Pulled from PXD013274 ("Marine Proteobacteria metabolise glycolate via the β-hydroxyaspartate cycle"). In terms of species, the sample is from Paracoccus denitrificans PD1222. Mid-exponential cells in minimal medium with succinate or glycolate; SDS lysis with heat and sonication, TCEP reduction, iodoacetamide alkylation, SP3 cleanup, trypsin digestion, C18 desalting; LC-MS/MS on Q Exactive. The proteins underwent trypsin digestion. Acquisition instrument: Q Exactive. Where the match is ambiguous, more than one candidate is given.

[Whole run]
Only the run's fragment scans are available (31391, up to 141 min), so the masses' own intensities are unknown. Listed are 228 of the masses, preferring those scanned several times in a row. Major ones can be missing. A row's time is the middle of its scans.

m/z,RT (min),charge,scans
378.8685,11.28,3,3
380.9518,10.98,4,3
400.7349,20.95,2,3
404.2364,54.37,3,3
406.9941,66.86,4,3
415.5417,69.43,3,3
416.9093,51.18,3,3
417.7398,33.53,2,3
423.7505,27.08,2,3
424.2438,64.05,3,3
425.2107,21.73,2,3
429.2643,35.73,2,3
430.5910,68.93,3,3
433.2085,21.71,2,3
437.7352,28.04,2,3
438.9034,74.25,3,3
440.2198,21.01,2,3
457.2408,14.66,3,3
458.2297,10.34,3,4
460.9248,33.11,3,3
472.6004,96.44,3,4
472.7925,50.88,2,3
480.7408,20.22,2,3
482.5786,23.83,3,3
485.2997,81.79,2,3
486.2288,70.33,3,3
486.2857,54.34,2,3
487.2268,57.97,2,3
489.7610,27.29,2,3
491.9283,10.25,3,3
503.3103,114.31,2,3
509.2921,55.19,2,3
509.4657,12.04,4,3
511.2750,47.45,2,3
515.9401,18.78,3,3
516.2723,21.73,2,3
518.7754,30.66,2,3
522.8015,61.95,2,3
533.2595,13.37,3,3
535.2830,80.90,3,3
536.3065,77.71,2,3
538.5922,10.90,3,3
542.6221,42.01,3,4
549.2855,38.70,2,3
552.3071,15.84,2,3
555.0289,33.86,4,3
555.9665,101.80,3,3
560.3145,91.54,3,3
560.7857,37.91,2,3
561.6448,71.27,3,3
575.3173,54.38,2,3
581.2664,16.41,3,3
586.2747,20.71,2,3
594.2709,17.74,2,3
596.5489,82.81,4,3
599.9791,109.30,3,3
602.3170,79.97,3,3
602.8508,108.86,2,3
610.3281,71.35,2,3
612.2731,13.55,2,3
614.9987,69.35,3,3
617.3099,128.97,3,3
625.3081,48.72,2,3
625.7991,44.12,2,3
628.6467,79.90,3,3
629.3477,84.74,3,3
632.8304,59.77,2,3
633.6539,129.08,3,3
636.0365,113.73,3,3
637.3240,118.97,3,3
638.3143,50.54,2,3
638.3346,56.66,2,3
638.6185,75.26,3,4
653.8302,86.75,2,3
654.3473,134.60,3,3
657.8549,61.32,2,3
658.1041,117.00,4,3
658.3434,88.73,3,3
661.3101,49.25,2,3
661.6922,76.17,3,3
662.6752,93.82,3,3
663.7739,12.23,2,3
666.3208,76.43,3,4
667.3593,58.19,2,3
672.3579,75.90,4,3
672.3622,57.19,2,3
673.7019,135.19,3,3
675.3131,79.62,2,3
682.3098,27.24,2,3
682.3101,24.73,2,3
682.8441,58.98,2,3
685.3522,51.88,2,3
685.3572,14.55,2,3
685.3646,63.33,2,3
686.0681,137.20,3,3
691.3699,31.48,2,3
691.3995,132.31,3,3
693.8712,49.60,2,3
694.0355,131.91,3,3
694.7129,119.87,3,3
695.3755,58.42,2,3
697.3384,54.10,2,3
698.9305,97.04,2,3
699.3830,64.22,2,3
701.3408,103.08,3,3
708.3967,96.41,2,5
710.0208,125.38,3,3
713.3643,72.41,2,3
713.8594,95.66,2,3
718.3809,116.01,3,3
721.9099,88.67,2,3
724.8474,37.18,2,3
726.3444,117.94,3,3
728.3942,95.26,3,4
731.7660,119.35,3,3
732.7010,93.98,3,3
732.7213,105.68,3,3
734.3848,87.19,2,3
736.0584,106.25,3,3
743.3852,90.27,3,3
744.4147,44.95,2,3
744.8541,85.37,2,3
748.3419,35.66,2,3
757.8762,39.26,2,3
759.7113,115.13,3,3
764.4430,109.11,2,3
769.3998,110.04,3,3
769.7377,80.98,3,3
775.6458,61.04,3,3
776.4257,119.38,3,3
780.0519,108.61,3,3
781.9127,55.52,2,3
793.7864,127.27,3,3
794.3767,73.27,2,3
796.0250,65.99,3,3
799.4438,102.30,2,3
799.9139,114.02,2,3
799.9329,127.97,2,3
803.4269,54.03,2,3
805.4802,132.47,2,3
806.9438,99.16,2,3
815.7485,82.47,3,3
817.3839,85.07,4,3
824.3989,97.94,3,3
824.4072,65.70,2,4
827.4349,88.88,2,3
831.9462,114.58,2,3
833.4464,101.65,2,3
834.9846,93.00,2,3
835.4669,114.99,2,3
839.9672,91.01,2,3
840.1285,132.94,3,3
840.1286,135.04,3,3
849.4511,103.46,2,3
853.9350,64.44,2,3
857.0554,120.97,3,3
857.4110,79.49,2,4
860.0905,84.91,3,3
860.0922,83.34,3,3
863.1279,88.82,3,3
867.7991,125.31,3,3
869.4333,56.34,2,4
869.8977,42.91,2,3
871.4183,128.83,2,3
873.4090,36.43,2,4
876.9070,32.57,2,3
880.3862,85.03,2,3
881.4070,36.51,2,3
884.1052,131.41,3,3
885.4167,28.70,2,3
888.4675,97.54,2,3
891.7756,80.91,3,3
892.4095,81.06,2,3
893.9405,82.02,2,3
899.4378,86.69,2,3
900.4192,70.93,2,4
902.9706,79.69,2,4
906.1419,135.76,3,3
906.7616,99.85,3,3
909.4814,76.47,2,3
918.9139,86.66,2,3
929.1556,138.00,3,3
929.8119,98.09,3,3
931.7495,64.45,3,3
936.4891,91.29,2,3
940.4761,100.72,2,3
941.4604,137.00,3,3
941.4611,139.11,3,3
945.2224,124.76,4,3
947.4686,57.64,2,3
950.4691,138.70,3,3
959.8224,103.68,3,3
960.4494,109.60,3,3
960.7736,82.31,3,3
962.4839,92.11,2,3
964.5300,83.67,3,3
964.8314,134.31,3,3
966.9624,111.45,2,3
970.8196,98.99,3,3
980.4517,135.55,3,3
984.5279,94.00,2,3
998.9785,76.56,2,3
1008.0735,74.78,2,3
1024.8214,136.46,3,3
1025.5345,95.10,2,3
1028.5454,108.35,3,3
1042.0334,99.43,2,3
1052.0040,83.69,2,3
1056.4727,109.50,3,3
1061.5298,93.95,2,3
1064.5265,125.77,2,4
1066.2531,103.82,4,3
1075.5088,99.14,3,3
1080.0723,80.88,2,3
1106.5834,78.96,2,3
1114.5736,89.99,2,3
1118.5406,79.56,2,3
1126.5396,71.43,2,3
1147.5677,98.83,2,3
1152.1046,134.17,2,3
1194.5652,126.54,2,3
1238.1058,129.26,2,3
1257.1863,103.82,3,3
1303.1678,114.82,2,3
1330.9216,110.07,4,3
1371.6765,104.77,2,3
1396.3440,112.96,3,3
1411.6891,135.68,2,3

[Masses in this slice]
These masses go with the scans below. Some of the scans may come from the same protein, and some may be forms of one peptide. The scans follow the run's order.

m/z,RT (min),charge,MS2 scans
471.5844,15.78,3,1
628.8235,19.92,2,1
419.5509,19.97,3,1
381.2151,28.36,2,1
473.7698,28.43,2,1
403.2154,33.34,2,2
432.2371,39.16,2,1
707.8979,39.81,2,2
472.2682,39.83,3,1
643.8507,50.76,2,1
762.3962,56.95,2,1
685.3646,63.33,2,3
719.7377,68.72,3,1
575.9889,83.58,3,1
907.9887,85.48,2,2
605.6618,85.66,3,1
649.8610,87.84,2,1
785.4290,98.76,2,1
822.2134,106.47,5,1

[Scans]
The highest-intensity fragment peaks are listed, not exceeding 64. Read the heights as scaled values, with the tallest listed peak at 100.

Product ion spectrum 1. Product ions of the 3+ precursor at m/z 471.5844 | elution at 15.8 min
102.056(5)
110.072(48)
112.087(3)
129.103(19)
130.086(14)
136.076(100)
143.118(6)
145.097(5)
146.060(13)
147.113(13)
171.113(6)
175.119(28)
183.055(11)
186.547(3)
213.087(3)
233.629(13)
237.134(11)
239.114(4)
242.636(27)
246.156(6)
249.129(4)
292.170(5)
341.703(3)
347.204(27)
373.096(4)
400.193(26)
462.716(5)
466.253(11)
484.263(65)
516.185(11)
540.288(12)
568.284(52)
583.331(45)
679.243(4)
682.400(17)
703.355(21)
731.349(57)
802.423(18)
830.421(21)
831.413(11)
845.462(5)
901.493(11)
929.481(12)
Peak annotations: y1 175.119, y2 246.156, y3 347.204, y4 484.263, y4^2+ 242.636, y5 583.331, y5^2+ 292.170, y6 682.400, y6^2+ 341.703, y7 845.462, b3 400.193, b4^2+ 249.129, b5 568.284, b6 731.349, b7 830.421, b8 929.481, y4-18 466.253, y4-18^2+ 233.629, a5 540.288, a6 703.355, a7 802.423, a8 901.493, VH internal 237.134, HT internal 239.114, immonium E 102.056, immonium H 110.072, immonium R-17 112.087, immonium Y 136.076
Top candidate: RNEPAYVVHTAR 0.99
Source protein: Hydrolase, TatD family (Pden_2146, A1B3Z4)

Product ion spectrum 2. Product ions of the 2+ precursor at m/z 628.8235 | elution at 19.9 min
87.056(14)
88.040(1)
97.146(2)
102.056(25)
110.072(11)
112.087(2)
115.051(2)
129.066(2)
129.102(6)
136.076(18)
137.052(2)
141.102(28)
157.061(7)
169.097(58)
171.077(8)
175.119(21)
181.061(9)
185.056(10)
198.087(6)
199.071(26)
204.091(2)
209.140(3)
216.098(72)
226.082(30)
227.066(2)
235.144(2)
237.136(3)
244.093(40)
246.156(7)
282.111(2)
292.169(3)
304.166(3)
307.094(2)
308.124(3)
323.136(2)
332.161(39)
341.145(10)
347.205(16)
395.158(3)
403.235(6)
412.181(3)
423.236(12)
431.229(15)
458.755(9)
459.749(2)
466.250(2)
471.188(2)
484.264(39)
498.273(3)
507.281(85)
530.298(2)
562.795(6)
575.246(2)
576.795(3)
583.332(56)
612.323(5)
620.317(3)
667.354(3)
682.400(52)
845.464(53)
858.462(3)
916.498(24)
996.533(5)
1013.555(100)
Against scan 1, the neutral mass is about 156.10 Da lighter. The peaks in common include scan 1's y1, y2, y3, y4, y5, y5^2+, y6 and y7. Moved by the same mass: that scan's b3 to 244.093 (b2 here), b5 to 412.181 (b4 here), b6 to 575.246 (b5 here).
Peak annotations: y1 175.119, y2 246.156, y3 347.205, y4 484.264, y5 583.332, y5^2+ 292.169, y6 682.400, y7 845.464, y7^2+ 423.236, y8 916.498, y8^2+ 458.755, y9 1013.555, y9^2+ 507.281, b2 244.093, b3 341.145, b4 412.181, b5 575.246, y4-18 466.250, y9-17 996.533, y9-18^2+ 498.273, y10-18^2+ 562.795, b2-18 226.082, b2-17 227.066, b3-18 323.136, b4-17 395.158, a1 87.056, a2 216.098, PA-28 internal 141.102, PA internal 169.097, VH-28 internal 209.140, VH internal 237.136, PAY internal 332.161, PAYV internal 431.229, PAYVV internal 530.298, PAYVVH internal 667.354, immonium E 102.056, immonium H 110.072, immonium R-17 112.087, immonium Y 136.076
Top candidate: NEPAYVVHTAR 0.99
Source protein: Hydrolase, TatD family (Pden_2146, A1B3Z4)

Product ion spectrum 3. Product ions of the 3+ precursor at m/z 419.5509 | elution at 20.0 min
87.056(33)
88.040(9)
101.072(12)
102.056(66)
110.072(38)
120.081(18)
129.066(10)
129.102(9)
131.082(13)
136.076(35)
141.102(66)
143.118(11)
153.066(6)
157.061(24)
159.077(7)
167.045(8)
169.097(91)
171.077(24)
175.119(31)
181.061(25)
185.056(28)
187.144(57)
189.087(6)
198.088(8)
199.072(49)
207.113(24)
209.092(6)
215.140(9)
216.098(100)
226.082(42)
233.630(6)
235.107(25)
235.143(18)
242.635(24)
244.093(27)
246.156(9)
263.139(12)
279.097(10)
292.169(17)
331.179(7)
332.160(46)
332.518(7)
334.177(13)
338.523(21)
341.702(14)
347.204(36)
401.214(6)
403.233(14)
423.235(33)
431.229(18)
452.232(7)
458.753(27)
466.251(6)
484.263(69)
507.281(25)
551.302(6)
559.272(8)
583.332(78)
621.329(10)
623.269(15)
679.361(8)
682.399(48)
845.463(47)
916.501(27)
The same neutral mass as scan 2, at another charge and at about the same time. The peaks in common include that scan's y5, y5^2+, y6, y7, y7^2+, y8, y8^2+ and y9^2+.
Peak annotations: y1 175.119, y2 246.156, y3 347.204, y4 484.263, y4^2+ 242.635, y5 583.332, y5^2+ 292.169, y6 682.399, y6^2+ 341.702, y7 845.463, y7^2+ 423.235, y8 916.501, y8^2+ 458.753, y9^2+ 507.281, y9^3+ 338.523, b2 244.093, y4-18 466.251, y4-18^2+ 233.630, b2-18 226.082, a1 87.056, a2 216.098, PA-28 internal 141.102, PA internal 169.097, AY-28 internal 207.113, AY internal 235.107, YV-28 internal 235.143, YV internal 263.139, PAY internal 332.160, AYV internal 334.177, PAYV internal 431.229, immonium E 102.056, immonium H 110.072, immonium Y 136.076
Top candidate: NEPAYVVHTAR 0.99
Source protein: Hydrolase, TatD family (Pden_2146, A1B3Z4)

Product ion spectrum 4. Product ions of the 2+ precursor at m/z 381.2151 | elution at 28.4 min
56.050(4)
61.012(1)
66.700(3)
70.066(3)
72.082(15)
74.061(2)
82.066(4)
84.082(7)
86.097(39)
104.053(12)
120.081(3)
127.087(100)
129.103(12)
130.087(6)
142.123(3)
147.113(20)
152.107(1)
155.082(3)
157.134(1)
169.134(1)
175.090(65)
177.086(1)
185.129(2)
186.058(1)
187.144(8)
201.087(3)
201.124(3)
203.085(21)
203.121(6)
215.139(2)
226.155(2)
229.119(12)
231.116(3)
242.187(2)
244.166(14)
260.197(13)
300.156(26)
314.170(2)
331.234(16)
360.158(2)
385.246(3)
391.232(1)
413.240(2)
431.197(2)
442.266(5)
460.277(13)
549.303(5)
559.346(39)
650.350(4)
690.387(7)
Peak annotations: y1 147.113, y2 260.197, y3 331.234, y4 460.277, y5 559.346, y6 690.387, b2 203.085, b4 431.197, y1-18 129.103, y1-17 130.087, y2-18 242.187, y4-18 442.266, a2 175.090, AL-28 internal 157.134, AL internal 185.129, EA internal 201.087, VE-28 internal 201.124, MV-28 internal 203.121, VE internal 229.119, MV internal 231.116, VEA internal 300.156, EAL internal 314.170, MVE internal 360.158, VEAL internal 413.240, immonium V 72.082, immonium K-17 84.082, immonium L/I 86.097, immonium M 104.053
Top candidate: AMVEALK 0.99
Source protein: Sec translocon accessory complex subunit YajC (Pden_1417, A1B1X4)

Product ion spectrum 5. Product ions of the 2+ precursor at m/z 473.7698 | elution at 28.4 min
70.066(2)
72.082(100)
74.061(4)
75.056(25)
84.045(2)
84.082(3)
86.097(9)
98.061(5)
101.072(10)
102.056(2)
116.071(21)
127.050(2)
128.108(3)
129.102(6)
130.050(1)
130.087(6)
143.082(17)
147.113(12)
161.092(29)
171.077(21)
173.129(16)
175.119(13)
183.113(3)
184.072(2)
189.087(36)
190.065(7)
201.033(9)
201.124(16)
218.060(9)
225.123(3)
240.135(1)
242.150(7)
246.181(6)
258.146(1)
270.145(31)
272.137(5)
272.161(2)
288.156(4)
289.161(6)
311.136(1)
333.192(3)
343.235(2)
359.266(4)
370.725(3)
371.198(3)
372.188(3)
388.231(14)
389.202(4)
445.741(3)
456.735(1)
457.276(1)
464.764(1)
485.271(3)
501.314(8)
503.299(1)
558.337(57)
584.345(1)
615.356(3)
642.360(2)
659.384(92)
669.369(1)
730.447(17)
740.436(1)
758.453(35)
Peak annotations: y1 175.119, y2 289.161, y3 388.231, y4 501.314, y5 558.337, y6 659.384, y7 758.453, b2 189.087, b3 288.156, b4 389.202, y2-17 272.137, y6-17 642.360, y7-18 740.436, y7-18^2+ 370.725, b2-18 171.077, b3-18 270.145, a2 161.092, p-18^2+ 464.764, TV-28 internal 173.129, TV-18 internal 183.113, TV internal 201.124, VTG-18 internal 240.135, VTG internal 258.146, TGL internal 272.161, immonium V 72.082, immonium T 74.061, immonium L/I 86.097
Top candidate: STVTGLVNR 0.99
Source protein: Sec translocon accessory complex subunit YajC (Pden_1417, A1B1X4)

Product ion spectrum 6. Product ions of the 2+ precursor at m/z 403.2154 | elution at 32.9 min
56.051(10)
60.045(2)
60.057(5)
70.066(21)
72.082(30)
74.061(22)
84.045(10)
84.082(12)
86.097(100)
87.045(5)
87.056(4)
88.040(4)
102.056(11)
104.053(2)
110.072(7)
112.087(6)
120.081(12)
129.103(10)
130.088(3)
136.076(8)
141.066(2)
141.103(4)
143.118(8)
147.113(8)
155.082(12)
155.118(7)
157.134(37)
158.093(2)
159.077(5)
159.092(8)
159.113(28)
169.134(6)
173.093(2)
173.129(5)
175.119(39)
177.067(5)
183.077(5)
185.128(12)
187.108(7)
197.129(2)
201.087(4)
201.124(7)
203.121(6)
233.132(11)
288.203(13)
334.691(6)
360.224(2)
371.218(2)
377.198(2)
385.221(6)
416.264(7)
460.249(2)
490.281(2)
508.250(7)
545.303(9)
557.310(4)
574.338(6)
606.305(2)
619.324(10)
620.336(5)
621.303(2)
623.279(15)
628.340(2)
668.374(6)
Peak annotations: -
Top candidate: no confident match

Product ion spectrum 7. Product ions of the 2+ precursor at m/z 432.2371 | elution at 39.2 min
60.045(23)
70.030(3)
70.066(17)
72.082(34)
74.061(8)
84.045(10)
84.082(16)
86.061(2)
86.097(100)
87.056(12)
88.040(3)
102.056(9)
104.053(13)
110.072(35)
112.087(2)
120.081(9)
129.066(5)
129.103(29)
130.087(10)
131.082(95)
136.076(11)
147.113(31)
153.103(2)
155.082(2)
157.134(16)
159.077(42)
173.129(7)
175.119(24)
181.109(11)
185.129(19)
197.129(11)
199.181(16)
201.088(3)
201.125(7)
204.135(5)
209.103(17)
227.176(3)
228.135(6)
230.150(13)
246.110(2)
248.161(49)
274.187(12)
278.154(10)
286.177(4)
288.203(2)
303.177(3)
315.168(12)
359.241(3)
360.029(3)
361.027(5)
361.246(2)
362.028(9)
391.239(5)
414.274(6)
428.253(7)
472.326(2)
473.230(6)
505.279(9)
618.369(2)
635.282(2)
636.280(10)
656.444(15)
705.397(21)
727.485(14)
Peak annotations: y1 147.113, y2 278.154, y3 391.239, y4 505.279, y5 618.369, y6 705.397, b2 159.077, b3 246.110, b5 473.230, y1-18 129.103, y1-17 130.087, a1 60.045, a2 131.082, SL-28 internal 173.129, SL internal 201.125, LN internal 228.135, SLN internal 315.168, SLNL internal 428.253, immonium K-17 84.082, immonium L/I 86.097, immonium N 87.056, immonium M 104.053
Top candidate: SASLNLMK 0.99
Source protein: Uncharacterized conserved protein UCP032025 (Pden_1779, A1B2Y2)
Likely co-fragmented peptide: HAALLALR (2+, m/z 432.77): y1 175.119, b2 209.103, y2 288.203, y3 359.241, y4 472.326, y6 656.444, y7 727.485

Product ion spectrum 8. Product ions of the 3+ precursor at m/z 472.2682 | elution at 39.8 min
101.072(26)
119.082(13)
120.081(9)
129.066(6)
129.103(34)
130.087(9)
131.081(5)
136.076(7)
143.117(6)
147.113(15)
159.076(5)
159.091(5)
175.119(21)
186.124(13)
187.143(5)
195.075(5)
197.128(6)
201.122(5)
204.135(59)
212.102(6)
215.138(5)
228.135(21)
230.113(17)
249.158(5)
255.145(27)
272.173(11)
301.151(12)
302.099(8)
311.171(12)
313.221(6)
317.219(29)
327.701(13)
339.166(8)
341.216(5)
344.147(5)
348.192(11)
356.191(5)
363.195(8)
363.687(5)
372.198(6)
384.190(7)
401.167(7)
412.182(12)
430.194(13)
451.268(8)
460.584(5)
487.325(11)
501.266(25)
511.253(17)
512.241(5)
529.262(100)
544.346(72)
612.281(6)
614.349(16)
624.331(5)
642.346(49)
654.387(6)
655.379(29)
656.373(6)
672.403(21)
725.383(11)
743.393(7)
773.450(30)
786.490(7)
Peak annotations: y1 147.113, y2 204.135, y3 317.219, y5 487.325, y6 544.346, y7 672.403, y8 773.450, b2 186.124, b3 301.151, b4 430.194, b5 529.262, b6 642.346, b7 743.393, b7^2+ 372.198, y1-18 129.103, y1-17 130.087, y7-17 655.379, b4-18 412.182, b5-18 511.253, b6-18 624.331, b7-18 725.383, b7-18^2+ 363.195, b7-17^2+ 363.687, a5 501.266, a6 614.349, IT-28 internal 187.143, IT-18 internal 197.128, TQ-18 internal 212.102, IT internal 215.138, GGL internal 228.135, TQ internal 230.113, GDE internal 302.099, GGLI internal 341.216, DEV internal 344.147, QGGL internal 356.191, GDEV internal 401.167, immonium Q 101.072
Top candidate: KGDEVITQGGLIGK 0.99
Source protein: Sec translocon accessory complex subunit YajC (Pden_1417, A1B1X4)

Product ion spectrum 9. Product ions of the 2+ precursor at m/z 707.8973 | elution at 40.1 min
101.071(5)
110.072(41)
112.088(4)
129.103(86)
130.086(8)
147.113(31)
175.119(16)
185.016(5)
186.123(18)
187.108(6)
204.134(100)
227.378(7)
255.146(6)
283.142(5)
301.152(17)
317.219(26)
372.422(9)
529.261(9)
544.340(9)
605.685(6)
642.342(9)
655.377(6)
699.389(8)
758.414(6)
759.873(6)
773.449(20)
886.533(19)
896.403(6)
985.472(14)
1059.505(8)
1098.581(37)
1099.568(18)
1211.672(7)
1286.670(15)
The same neutral mass as scan 8, in a different charge state and at about the same time. The peaks in common include scan 8's b3, b5, b6, y1, y2, y3, y6 and y8.
Peak annotations: y1 147.113, y2 204.134, y3 317.219, y6 544.340, y8 773.449, y9 886.533, b2 186.123, b3 301.152, b5 529.261, b6 642.342, b11 1098.581, b12 1211.672, y1-18 129.103, y1-17 130.086, y2-17 187.108, y7-17 655.377, b3-18 283.142, p-17^2+ 699.389, immonium Q 101.071
Top candidate: KGDEVITQGGLIGK 0.99
Source protein: Sec translocon accessory complex subunit YajC (Pden_1417, A1B1X4)

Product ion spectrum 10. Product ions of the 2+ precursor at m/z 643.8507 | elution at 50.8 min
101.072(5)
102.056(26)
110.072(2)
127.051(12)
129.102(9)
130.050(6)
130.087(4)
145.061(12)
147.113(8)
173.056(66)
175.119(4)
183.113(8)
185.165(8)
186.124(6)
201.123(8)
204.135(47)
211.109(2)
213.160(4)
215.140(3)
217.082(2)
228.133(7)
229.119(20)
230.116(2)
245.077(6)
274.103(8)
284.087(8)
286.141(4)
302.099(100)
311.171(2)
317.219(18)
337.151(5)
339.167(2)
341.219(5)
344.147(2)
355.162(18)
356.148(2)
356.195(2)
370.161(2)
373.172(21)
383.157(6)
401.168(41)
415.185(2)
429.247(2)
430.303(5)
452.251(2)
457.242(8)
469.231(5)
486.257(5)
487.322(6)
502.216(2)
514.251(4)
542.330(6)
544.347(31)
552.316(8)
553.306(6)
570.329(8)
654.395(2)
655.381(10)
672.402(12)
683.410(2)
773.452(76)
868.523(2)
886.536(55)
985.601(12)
Against scan 9, this peptide measures about 128.09 Da lighter. Recurring here: that scan's y1, y2, y3, y6, y8 and y9. Moved by the same mass: that scan's b3 to 173.056 (b2 here), b5 to 401.168 (b4 here), b6 to 514.251 (b5 here).
Peak annotations: y1 147.113, y2 204.135, y3 317.219, y4 430.303, y5 487.322, y6 544.347, y7 672.402, y8 773.452, y9 886.536, y10 985.601, b2 173.056, b3 302.099, b4 401.168, b5 514.251, y1-18 129.102, y1-17 130.087, y2-18 186.124, y7-17 655.381, y9-18 868.523, b3-18 284.087, b4-18 383.157, a2 145.061, a3 274.103, a4 373.172, a5 486.257, VI-28 internal 185.165, EV-28 internal 201.123, EV-18 internal 211.109, VI internal 213.160, IT internal 215.140, DE-28 internal 217.082, GGL internal 228.133, EV internal 229.119, TQ internal 230.116, DE internal 245.077, GGLI internal 341.219, DEV internal 344.147, QGGL internal 356.195, immonium Q 101.072, immonium E 102.056
Top candidate: GDEVITQGGLIGK 0.99
Source protein: Sec translocon accessory complex subunit YajC (Pden_1417, A1B1X4)

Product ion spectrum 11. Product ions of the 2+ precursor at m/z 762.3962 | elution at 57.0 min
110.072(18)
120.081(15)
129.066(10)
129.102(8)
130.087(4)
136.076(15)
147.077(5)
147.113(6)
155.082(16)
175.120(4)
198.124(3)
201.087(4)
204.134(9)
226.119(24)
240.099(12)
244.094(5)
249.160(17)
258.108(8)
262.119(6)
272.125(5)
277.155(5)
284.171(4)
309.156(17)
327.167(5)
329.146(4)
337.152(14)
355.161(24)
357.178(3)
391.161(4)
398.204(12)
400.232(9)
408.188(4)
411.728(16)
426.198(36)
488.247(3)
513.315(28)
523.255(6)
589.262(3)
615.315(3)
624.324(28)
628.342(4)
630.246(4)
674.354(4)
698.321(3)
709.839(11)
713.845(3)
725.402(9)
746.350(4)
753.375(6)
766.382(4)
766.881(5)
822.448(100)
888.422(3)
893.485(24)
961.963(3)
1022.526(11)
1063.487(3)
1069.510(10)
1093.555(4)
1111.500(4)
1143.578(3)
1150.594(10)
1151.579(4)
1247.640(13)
Peak annotations: y1 175.120, y4 400.232, y5 513.315, y6 628.342, y7 725.402, y8 822.448, y8^2+ 411.728, y9 893.485, y10 1022.526, y12 1150.594, y13 1247.640, y13^2+ 624.324, b2 277.155, y13-18^2+ 615.315, a2 249.160, GA internal 129.066, PG internal 155.082, AE internal 201.087, PGA internal 226.119, GAE-18 internal 240.099, GAE internal 258.108, AEA internal 272.125, GAEA internal 329.146, PGAE internal 355.161, PGAEA internal 426.198, PGAEAP internal 523.255, immonium Y 136.076
Top candidate: YLPGAEAPPDLPAGR 0.99
Source protein: Uncharacterized conserved protein UCP032025 (Pden_1779, A1B2Y2)

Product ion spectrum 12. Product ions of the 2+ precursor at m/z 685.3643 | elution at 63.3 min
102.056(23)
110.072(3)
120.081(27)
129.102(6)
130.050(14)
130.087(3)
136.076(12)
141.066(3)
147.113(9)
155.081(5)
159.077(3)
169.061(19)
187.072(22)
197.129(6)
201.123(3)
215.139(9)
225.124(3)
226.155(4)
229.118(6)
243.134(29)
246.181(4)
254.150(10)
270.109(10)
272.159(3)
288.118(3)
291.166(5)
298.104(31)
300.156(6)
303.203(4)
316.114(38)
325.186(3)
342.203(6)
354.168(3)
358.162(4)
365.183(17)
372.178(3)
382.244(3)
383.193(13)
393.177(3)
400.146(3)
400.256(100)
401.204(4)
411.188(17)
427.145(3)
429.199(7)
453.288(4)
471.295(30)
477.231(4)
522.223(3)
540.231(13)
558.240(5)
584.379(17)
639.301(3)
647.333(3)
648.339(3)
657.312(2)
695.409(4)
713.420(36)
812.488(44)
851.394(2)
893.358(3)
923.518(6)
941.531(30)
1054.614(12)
Peak annotations: y1 147.113, y2 246.181, y3 303.203, y4 400.256, y5 471.295, y6 584.379, y7 713.420, y8 812.488, y9 941.531, y10 1054.614, b2 187.072, b3 316.114, b4 429.199, b5 558.240, b6 657.312, y1-18 129.102, y1-17 130.087, y4-18 382.244, y7-18 695.409, y9-18 923.518, b2-18 169.061, b3-18 298.104, b4-18 411.188, b5-18 540.231, b6-18 639.301, a1 102.056, a2 159.077, a3 288.118, a4 401.204, PG internal 155.081, EV-28 internal 201.123, EL-28 internal 215.139, EL-18 internal 225.124, EV internal 229.118, EL internal 243.134, PGV internal 254.150, GEL internal 300.156, APGV internal 325.186, LEV internal 342.203, ELE-18 internal 354.168, EVE internal 358.162, ELE internal 372.178
Top candidate: EGELEVEIAPGVK 0.99
Source protein: Sec translocon accessory complex subunit YajC (Pden_1417, A1B1X4)

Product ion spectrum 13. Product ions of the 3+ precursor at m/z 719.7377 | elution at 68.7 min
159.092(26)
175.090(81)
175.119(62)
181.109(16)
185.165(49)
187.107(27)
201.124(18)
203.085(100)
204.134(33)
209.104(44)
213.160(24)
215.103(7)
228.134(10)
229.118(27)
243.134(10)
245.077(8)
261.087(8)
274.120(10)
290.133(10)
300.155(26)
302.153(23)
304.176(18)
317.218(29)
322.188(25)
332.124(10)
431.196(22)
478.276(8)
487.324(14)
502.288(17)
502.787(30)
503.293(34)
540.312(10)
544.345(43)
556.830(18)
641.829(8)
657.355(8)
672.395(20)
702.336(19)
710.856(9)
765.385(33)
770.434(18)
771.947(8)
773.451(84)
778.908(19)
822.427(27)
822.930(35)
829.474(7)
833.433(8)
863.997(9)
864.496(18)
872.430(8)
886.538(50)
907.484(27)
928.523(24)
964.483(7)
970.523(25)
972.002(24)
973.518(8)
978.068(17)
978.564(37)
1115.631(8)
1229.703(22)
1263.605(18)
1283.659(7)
Against scan 8, this peptide measures about 742.41 Da heavier. Recurring here: scan 8's y2, y3, y5, y6 and y8. Moved by the same mass: scan 8's b2 to 928.523 (b9 here).
Peak annotations: y2 204.134, y3 317.218, y5 487.324, y6 544.345, y8 773.451, y9 886.538, y15^2+ 771.947, y19^2+ 978.068, b2 203.085, b3 302.153, b4 431.196, b9 928.523, y2-17 187.107, a2 175.090, GGL internal 228.134, VEA internal 300.155, y19^2+ isotope 978.564
Top candidate: AMVEALKKGDEVITQGGLIGK 0.99
Source protein: Sec translocon accessory complex subunit YajC (Pden_1417, A1B1X4)

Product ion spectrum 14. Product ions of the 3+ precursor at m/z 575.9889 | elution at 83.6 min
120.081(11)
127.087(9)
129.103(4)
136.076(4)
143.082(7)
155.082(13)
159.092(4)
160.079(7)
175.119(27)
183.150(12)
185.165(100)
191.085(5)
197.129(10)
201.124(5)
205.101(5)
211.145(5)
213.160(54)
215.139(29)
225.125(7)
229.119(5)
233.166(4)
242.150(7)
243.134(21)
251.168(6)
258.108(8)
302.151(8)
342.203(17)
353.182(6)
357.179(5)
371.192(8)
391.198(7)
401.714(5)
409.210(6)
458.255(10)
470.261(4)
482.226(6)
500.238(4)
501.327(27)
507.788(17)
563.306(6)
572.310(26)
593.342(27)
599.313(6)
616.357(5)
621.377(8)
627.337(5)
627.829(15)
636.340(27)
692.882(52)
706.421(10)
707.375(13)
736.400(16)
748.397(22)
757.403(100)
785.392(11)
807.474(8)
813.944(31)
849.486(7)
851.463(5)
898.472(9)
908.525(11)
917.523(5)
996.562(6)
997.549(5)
Peak annotations: y1 175.119, y4 501.327, y4^2+ 251.168, y5 616.357, y7^2+ 401.714, y8^2+ 458.255, y9^2+ 507.788, y10^2+ 572.310, y11^2+ 636.340, y12^2+ 692.882, y13^2+ 757.403, y14^2+ 813.944, b2 213.160, b3 342.203, y7-17 785.392, y8-17 898.472, y9-18 996.562, y9-17 997.549, y10-18^2+ 563.306, y11-18^2+ 627.337, y11-17^2+ 627.829, y13-18^2+ 748.397, a2 185.165, EV-28 internal 201.124, EV internal 229.119, LQ internal 242.150, QE internal 258.108, ELQ-18 internal 353.182, QEV internal 357.179, ELQ internal 371.192, LQEV internal 470.261, ELQE internal 500.238
Top candidate: VLELQEVLGEDGIRR 0.99
Source protein: Uncharacterized conserved protein UCP032025 (Pden_1779, A1B2Y2)
Likely co-fragmented peptide: ELTTIGTFLR (2+, m/z 575.83): b2 243.134, y5 593.342, y6 706.421, y7 807.474, y8 908.525

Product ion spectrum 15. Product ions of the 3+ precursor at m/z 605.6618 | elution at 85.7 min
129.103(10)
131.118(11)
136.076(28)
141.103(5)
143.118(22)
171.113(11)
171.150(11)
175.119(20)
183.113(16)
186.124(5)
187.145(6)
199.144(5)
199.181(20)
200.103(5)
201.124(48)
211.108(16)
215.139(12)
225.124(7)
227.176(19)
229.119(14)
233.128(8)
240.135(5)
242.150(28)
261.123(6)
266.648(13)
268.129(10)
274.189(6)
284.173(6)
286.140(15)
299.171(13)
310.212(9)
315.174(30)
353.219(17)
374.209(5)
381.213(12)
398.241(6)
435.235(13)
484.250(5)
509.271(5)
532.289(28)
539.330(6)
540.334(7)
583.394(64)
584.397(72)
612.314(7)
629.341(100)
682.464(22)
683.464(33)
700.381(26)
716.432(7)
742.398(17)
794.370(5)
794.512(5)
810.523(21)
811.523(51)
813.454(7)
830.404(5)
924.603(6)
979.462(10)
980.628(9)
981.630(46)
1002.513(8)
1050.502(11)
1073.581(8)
Peak annotations: y1 175.119, y3 435.235, y4 532.289, y4^2+ 266.648, y5 629.341, y5^2+ 315.174, y6 700.381, y9 1073.581, b2 227.176, b7 742.398, b9 1002.513, y5-17 612.314, a2 199.181, PYL internal 374.209, immonium Y 136.076
Top candidate: ILVETDAPYLAPPPYR 0.99
Source protein: Hydrolase, TatD family (Pden_2146, A1B3Z4)
Likely co-fragmented peptide: EVGLQVPLVVR (2+, m/z 604.87): b2 229.119, y2 274.189, b3 286.140, y5 583.394, y6 682.464, y7 810.523, y9 980.628

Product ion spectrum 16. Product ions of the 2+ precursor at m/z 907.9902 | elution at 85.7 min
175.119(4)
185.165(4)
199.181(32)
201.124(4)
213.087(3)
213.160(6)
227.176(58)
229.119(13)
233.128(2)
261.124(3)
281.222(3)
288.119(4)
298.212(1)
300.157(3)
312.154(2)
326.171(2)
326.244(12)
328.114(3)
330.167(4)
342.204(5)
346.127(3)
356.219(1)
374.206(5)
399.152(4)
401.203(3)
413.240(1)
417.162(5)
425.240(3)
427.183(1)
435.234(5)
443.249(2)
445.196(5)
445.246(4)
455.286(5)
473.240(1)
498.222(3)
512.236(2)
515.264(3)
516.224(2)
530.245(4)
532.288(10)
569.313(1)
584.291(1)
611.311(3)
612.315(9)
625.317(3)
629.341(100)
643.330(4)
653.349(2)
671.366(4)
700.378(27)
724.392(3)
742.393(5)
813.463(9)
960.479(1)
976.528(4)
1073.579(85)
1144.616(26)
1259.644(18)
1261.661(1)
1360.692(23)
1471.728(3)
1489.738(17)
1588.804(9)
Same neutral mass as scan 15, at another charge and at about the same time. The peaks in common include that scan's b2, b7, y1, y3, y4, y5, y6 and y9.
Peak annotations: y1 175.119, y3 435.234, y4 532.288, y5 629.341, y6 700.378, y7 813.463, y8 976.528, y9 1073.579, y10 1144.616, y11 1259.644, y12 1360.692, y13 1489.738, y14 1588.804, b2 227.176, b3 326.244, b4 455.286, b6 671.366, b7 742.393, y4-17 515.264, y5-17 612.315, y13-18 1471.728, b6-18 653.349, b7-18 724.392, a2 199.181, LV-28 internal 185.165, VE-28 internal 201.124, LV internal 213.160, VE internal 229.119, PY-28 internal 233.128, PY internal 261.124, TDA internal 288.119, VET-18 internal 312.154, ETD-18 internal 328.114, VET internal 330.167, LVE internal 342.204, ETD internal 346.127, PYL internal 374.206, ETDA internal 417.162, LVET internal 443.249, VETD internal 445.196, APYL internal 445.246
Top candidate: ILVETDAPYLAPPPYR 0.99
Source protein: Hydrolase, TatD family (Pden_2146, A1B3Z4)

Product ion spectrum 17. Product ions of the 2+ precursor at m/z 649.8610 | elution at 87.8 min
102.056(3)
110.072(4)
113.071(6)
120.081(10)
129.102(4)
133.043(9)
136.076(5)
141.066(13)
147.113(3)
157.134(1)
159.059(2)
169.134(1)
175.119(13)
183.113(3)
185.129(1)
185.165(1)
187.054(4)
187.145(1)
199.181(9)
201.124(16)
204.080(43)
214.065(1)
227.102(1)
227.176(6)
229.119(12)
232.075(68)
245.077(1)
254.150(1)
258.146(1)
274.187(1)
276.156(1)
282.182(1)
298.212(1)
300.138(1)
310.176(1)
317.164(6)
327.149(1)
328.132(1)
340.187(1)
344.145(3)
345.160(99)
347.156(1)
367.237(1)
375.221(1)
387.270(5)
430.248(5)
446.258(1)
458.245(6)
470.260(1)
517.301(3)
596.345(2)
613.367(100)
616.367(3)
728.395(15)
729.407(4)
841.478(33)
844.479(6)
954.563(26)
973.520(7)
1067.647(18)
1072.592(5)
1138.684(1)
Peak annotations: y1 175.119, y2 274.187, y3 387.270, y5 613.367, y6 728.395, y7 841.478, y8 954.563, y9 1067.647, y10 1138.684, b2 232.075, b3 345.160, b4 458.245, y5-17 596.345, b2-18 214.065, b3-18 327.149, a1 133.043, a2 204.080, a3 317.164, a4 430.248, AL-28 internal 157.134, AL internal 185.129, LI-28 internal 199.181, PE internal 227.102, LI internal 227.176, ALI internal 298.212, PEL internal 340.187, immonium E 102.056
Top candidate: C[Carbamidomethyl]ALILDPELVR 0.99
Source protein: Uncharacterized conserved protein UCP032025 (Pden_1779, A1B2Y2)
Likely co-fragmented peptide: EVVEDIVAAVEK (2+, m/z 650.85): y1 147.113, b2 229.119, y2 276.156, y4 446.258, y5 517.301, y6 616.367, y8 844.479, y9 973.520, y10 1072.592

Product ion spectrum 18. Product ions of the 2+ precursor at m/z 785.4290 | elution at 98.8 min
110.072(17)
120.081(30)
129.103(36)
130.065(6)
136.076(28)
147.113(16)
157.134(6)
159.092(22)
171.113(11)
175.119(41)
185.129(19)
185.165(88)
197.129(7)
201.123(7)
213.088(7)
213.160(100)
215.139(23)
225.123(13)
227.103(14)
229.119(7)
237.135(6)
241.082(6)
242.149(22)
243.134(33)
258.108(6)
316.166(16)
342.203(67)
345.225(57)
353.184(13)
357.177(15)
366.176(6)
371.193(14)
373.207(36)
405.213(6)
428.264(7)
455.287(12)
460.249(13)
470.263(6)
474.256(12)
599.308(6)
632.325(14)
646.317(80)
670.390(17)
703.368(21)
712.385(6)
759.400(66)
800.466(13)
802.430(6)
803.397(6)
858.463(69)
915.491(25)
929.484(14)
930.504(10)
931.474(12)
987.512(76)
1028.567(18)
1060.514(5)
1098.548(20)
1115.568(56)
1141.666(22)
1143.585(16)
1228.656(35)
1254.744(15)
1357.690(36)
Relative to scan 14, the neutral mass is about 156.10 Da lighter. The peaks in common include that scan's b2, b3 and y1. Moved by the same mass: that scan's y4 to 345.225 (y3 here), y5 to 460.249 (y4 here).
Peak annotations: y1 175.119, y3 345.225, y4 460.249, y6 646.317, y7 759.400, y8 858.463, y9 987.512, y10 1115.568, y11 1228.656, y12 1357.690, b2 213.160, b3 342.203, b4 455.287, b6 712.385, y10-17 1098.548, a2 185.165, LG internal 171.113, EV-28 internal 201.123, LE-28 internal 215.139, LE-18 internal 225.123, EV internal 229.119, LQ internal 242.149, LE internal 243.134, QE internal 258.108, ELQ-18 internal 353.184, QEV internal 357.177, ELQ internal 371.193, LQEV internal 470.263
Top candidate: VLELQEVLGEDGIR 0.99
Source protein: Uncharacterized conserved protein UCP032025 (Pden_1779, A1B2Y2)
Likely co-fragmented peptide: KWILIDAEGVVLGR (2+, m/z 784.96): b3 428.264, y8 800.466, y9 915.491, y11 1141.666, y12 1254.744

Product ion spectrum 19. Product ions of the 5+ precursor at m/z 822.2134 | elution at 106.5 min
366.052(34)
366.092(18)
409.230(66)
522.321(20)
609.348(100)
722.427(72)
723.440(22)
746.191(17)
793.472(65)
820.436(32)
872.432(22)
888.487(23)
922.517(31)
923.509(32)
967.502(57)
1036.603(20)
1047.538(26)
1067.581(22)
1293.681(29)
Peak annotations: y3 409.230, y4 522.321, y5 609.348, y6 722.427, y7 793.472, y8 922.517, y11 1293.681, y29^3+ 1047.538, b9 820.436, b10 967.502
Top candidate: AIAEAHAGVFYAAGTHPMHAAEEPLATVEELEALSLHPR 0.60
Source protein: Hydrolase, TatD family (Pden_2146, A1B3Z4), if the peptide is right

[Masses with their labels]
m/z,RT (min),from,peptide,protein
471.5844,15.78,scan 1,RNEPAYVVHTAR,"Hydrolase, TatD family (A1B3Z4)"
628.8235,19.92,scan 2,NEPAYVVHTAR,"Hydrolase, TatD family (A1B3Z4)"
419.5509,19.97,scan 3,NEPAYVVHTAR,"Hydrolase, TatD family (A1B3Z4)"
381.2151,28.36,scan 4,AMVEALK,Sec translocon accessory complex subunit YajC (A1B1X4)
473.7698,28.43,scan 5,STVTGLVNR,Sec translocon accessory complex subunit YajC (A1B1X4)
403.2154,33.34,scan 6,no label,-
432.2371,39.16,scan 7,SASLNLMK,Uncharacterized conserved protein UCP032025 (A1B2Y2)
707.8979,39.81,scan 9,KGDEVITQGGLIGK,Sec translocon accessory complex subunit YajC (A1B1X4)
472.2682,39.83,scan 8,KGDEVITQGGLIGK,Sec translocon accessory complex subunit YajC (A1B1X4)
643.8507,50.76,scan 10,GDEVITQGGLIGK,Sec translocon accessory complex subunit YajC (A1B1X4)
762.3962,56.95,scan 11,YLPGAEAPPDLPAGR,Uncharacterized conserved protein UCP032025 (A1B2Y2)
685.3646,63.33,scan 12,EGELEVEIAPGVK,Sec translocon accessory complex subunit YajC (A1B1X4)
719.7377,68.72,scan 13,AMVEALKKGDEVITQGGLIGK,Sec translocon accessory complex subunit YajC (A1B1X4)
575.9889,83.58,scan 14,VLELQEVLGEDGIRR,Uncharacterized conserved protein UCP032025 (A1B2Y2)
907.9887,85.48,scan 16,ILVETDAPYLAPPPYR,"Hydrolase, TatD family (A1B3Z4)"
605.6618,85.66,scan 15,ILVETDAPYLAPPPYR,"Hydrolase, TatD family (A1B3Z4)"
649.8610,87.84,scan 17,C[Carbamidomethyl]ALILDPELVR,Uncharacterized conserved protein UCP032025 (A1B2Y2)
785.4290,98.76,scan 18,VLELQEVLGEDGIR,Uncharacterized conserved protein UCP032025 (A1B2Y2)
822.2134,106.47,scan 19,AIAEAHAGVFYAAGTHPMHAAEEPLATVEELEALSLHPR (uncertain),"Hydrolase, TatD family (A1B3Z4), if the peptide is right"

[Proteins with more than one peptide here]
- Scans 1, 2, 3, 15 and 16: 3 peptides of Hydrolase, TatD family (Pden_2146, A1B3Z4). These scans cover residues 206-221 and 224-235 of its 265 residues. Scan 19 may belong here too.
- Scans 4, 5, 8, 9, 10, 12 and 13: 6 peptides of Sec translocon accessory complex subunit YajC (Pden_1417, A1B1X4). These scans cover residues 50-70, 76-88 and 94-102 of its 110 residues.
- Scans 7, 11, 14, 17 and 18: 5 peptides of Uncharacterized conserved protein UCP032025 (Pden_1779, A1B2Y2). These scans cover residues 2-9, 67-92 and 106-120 of its 140 residues.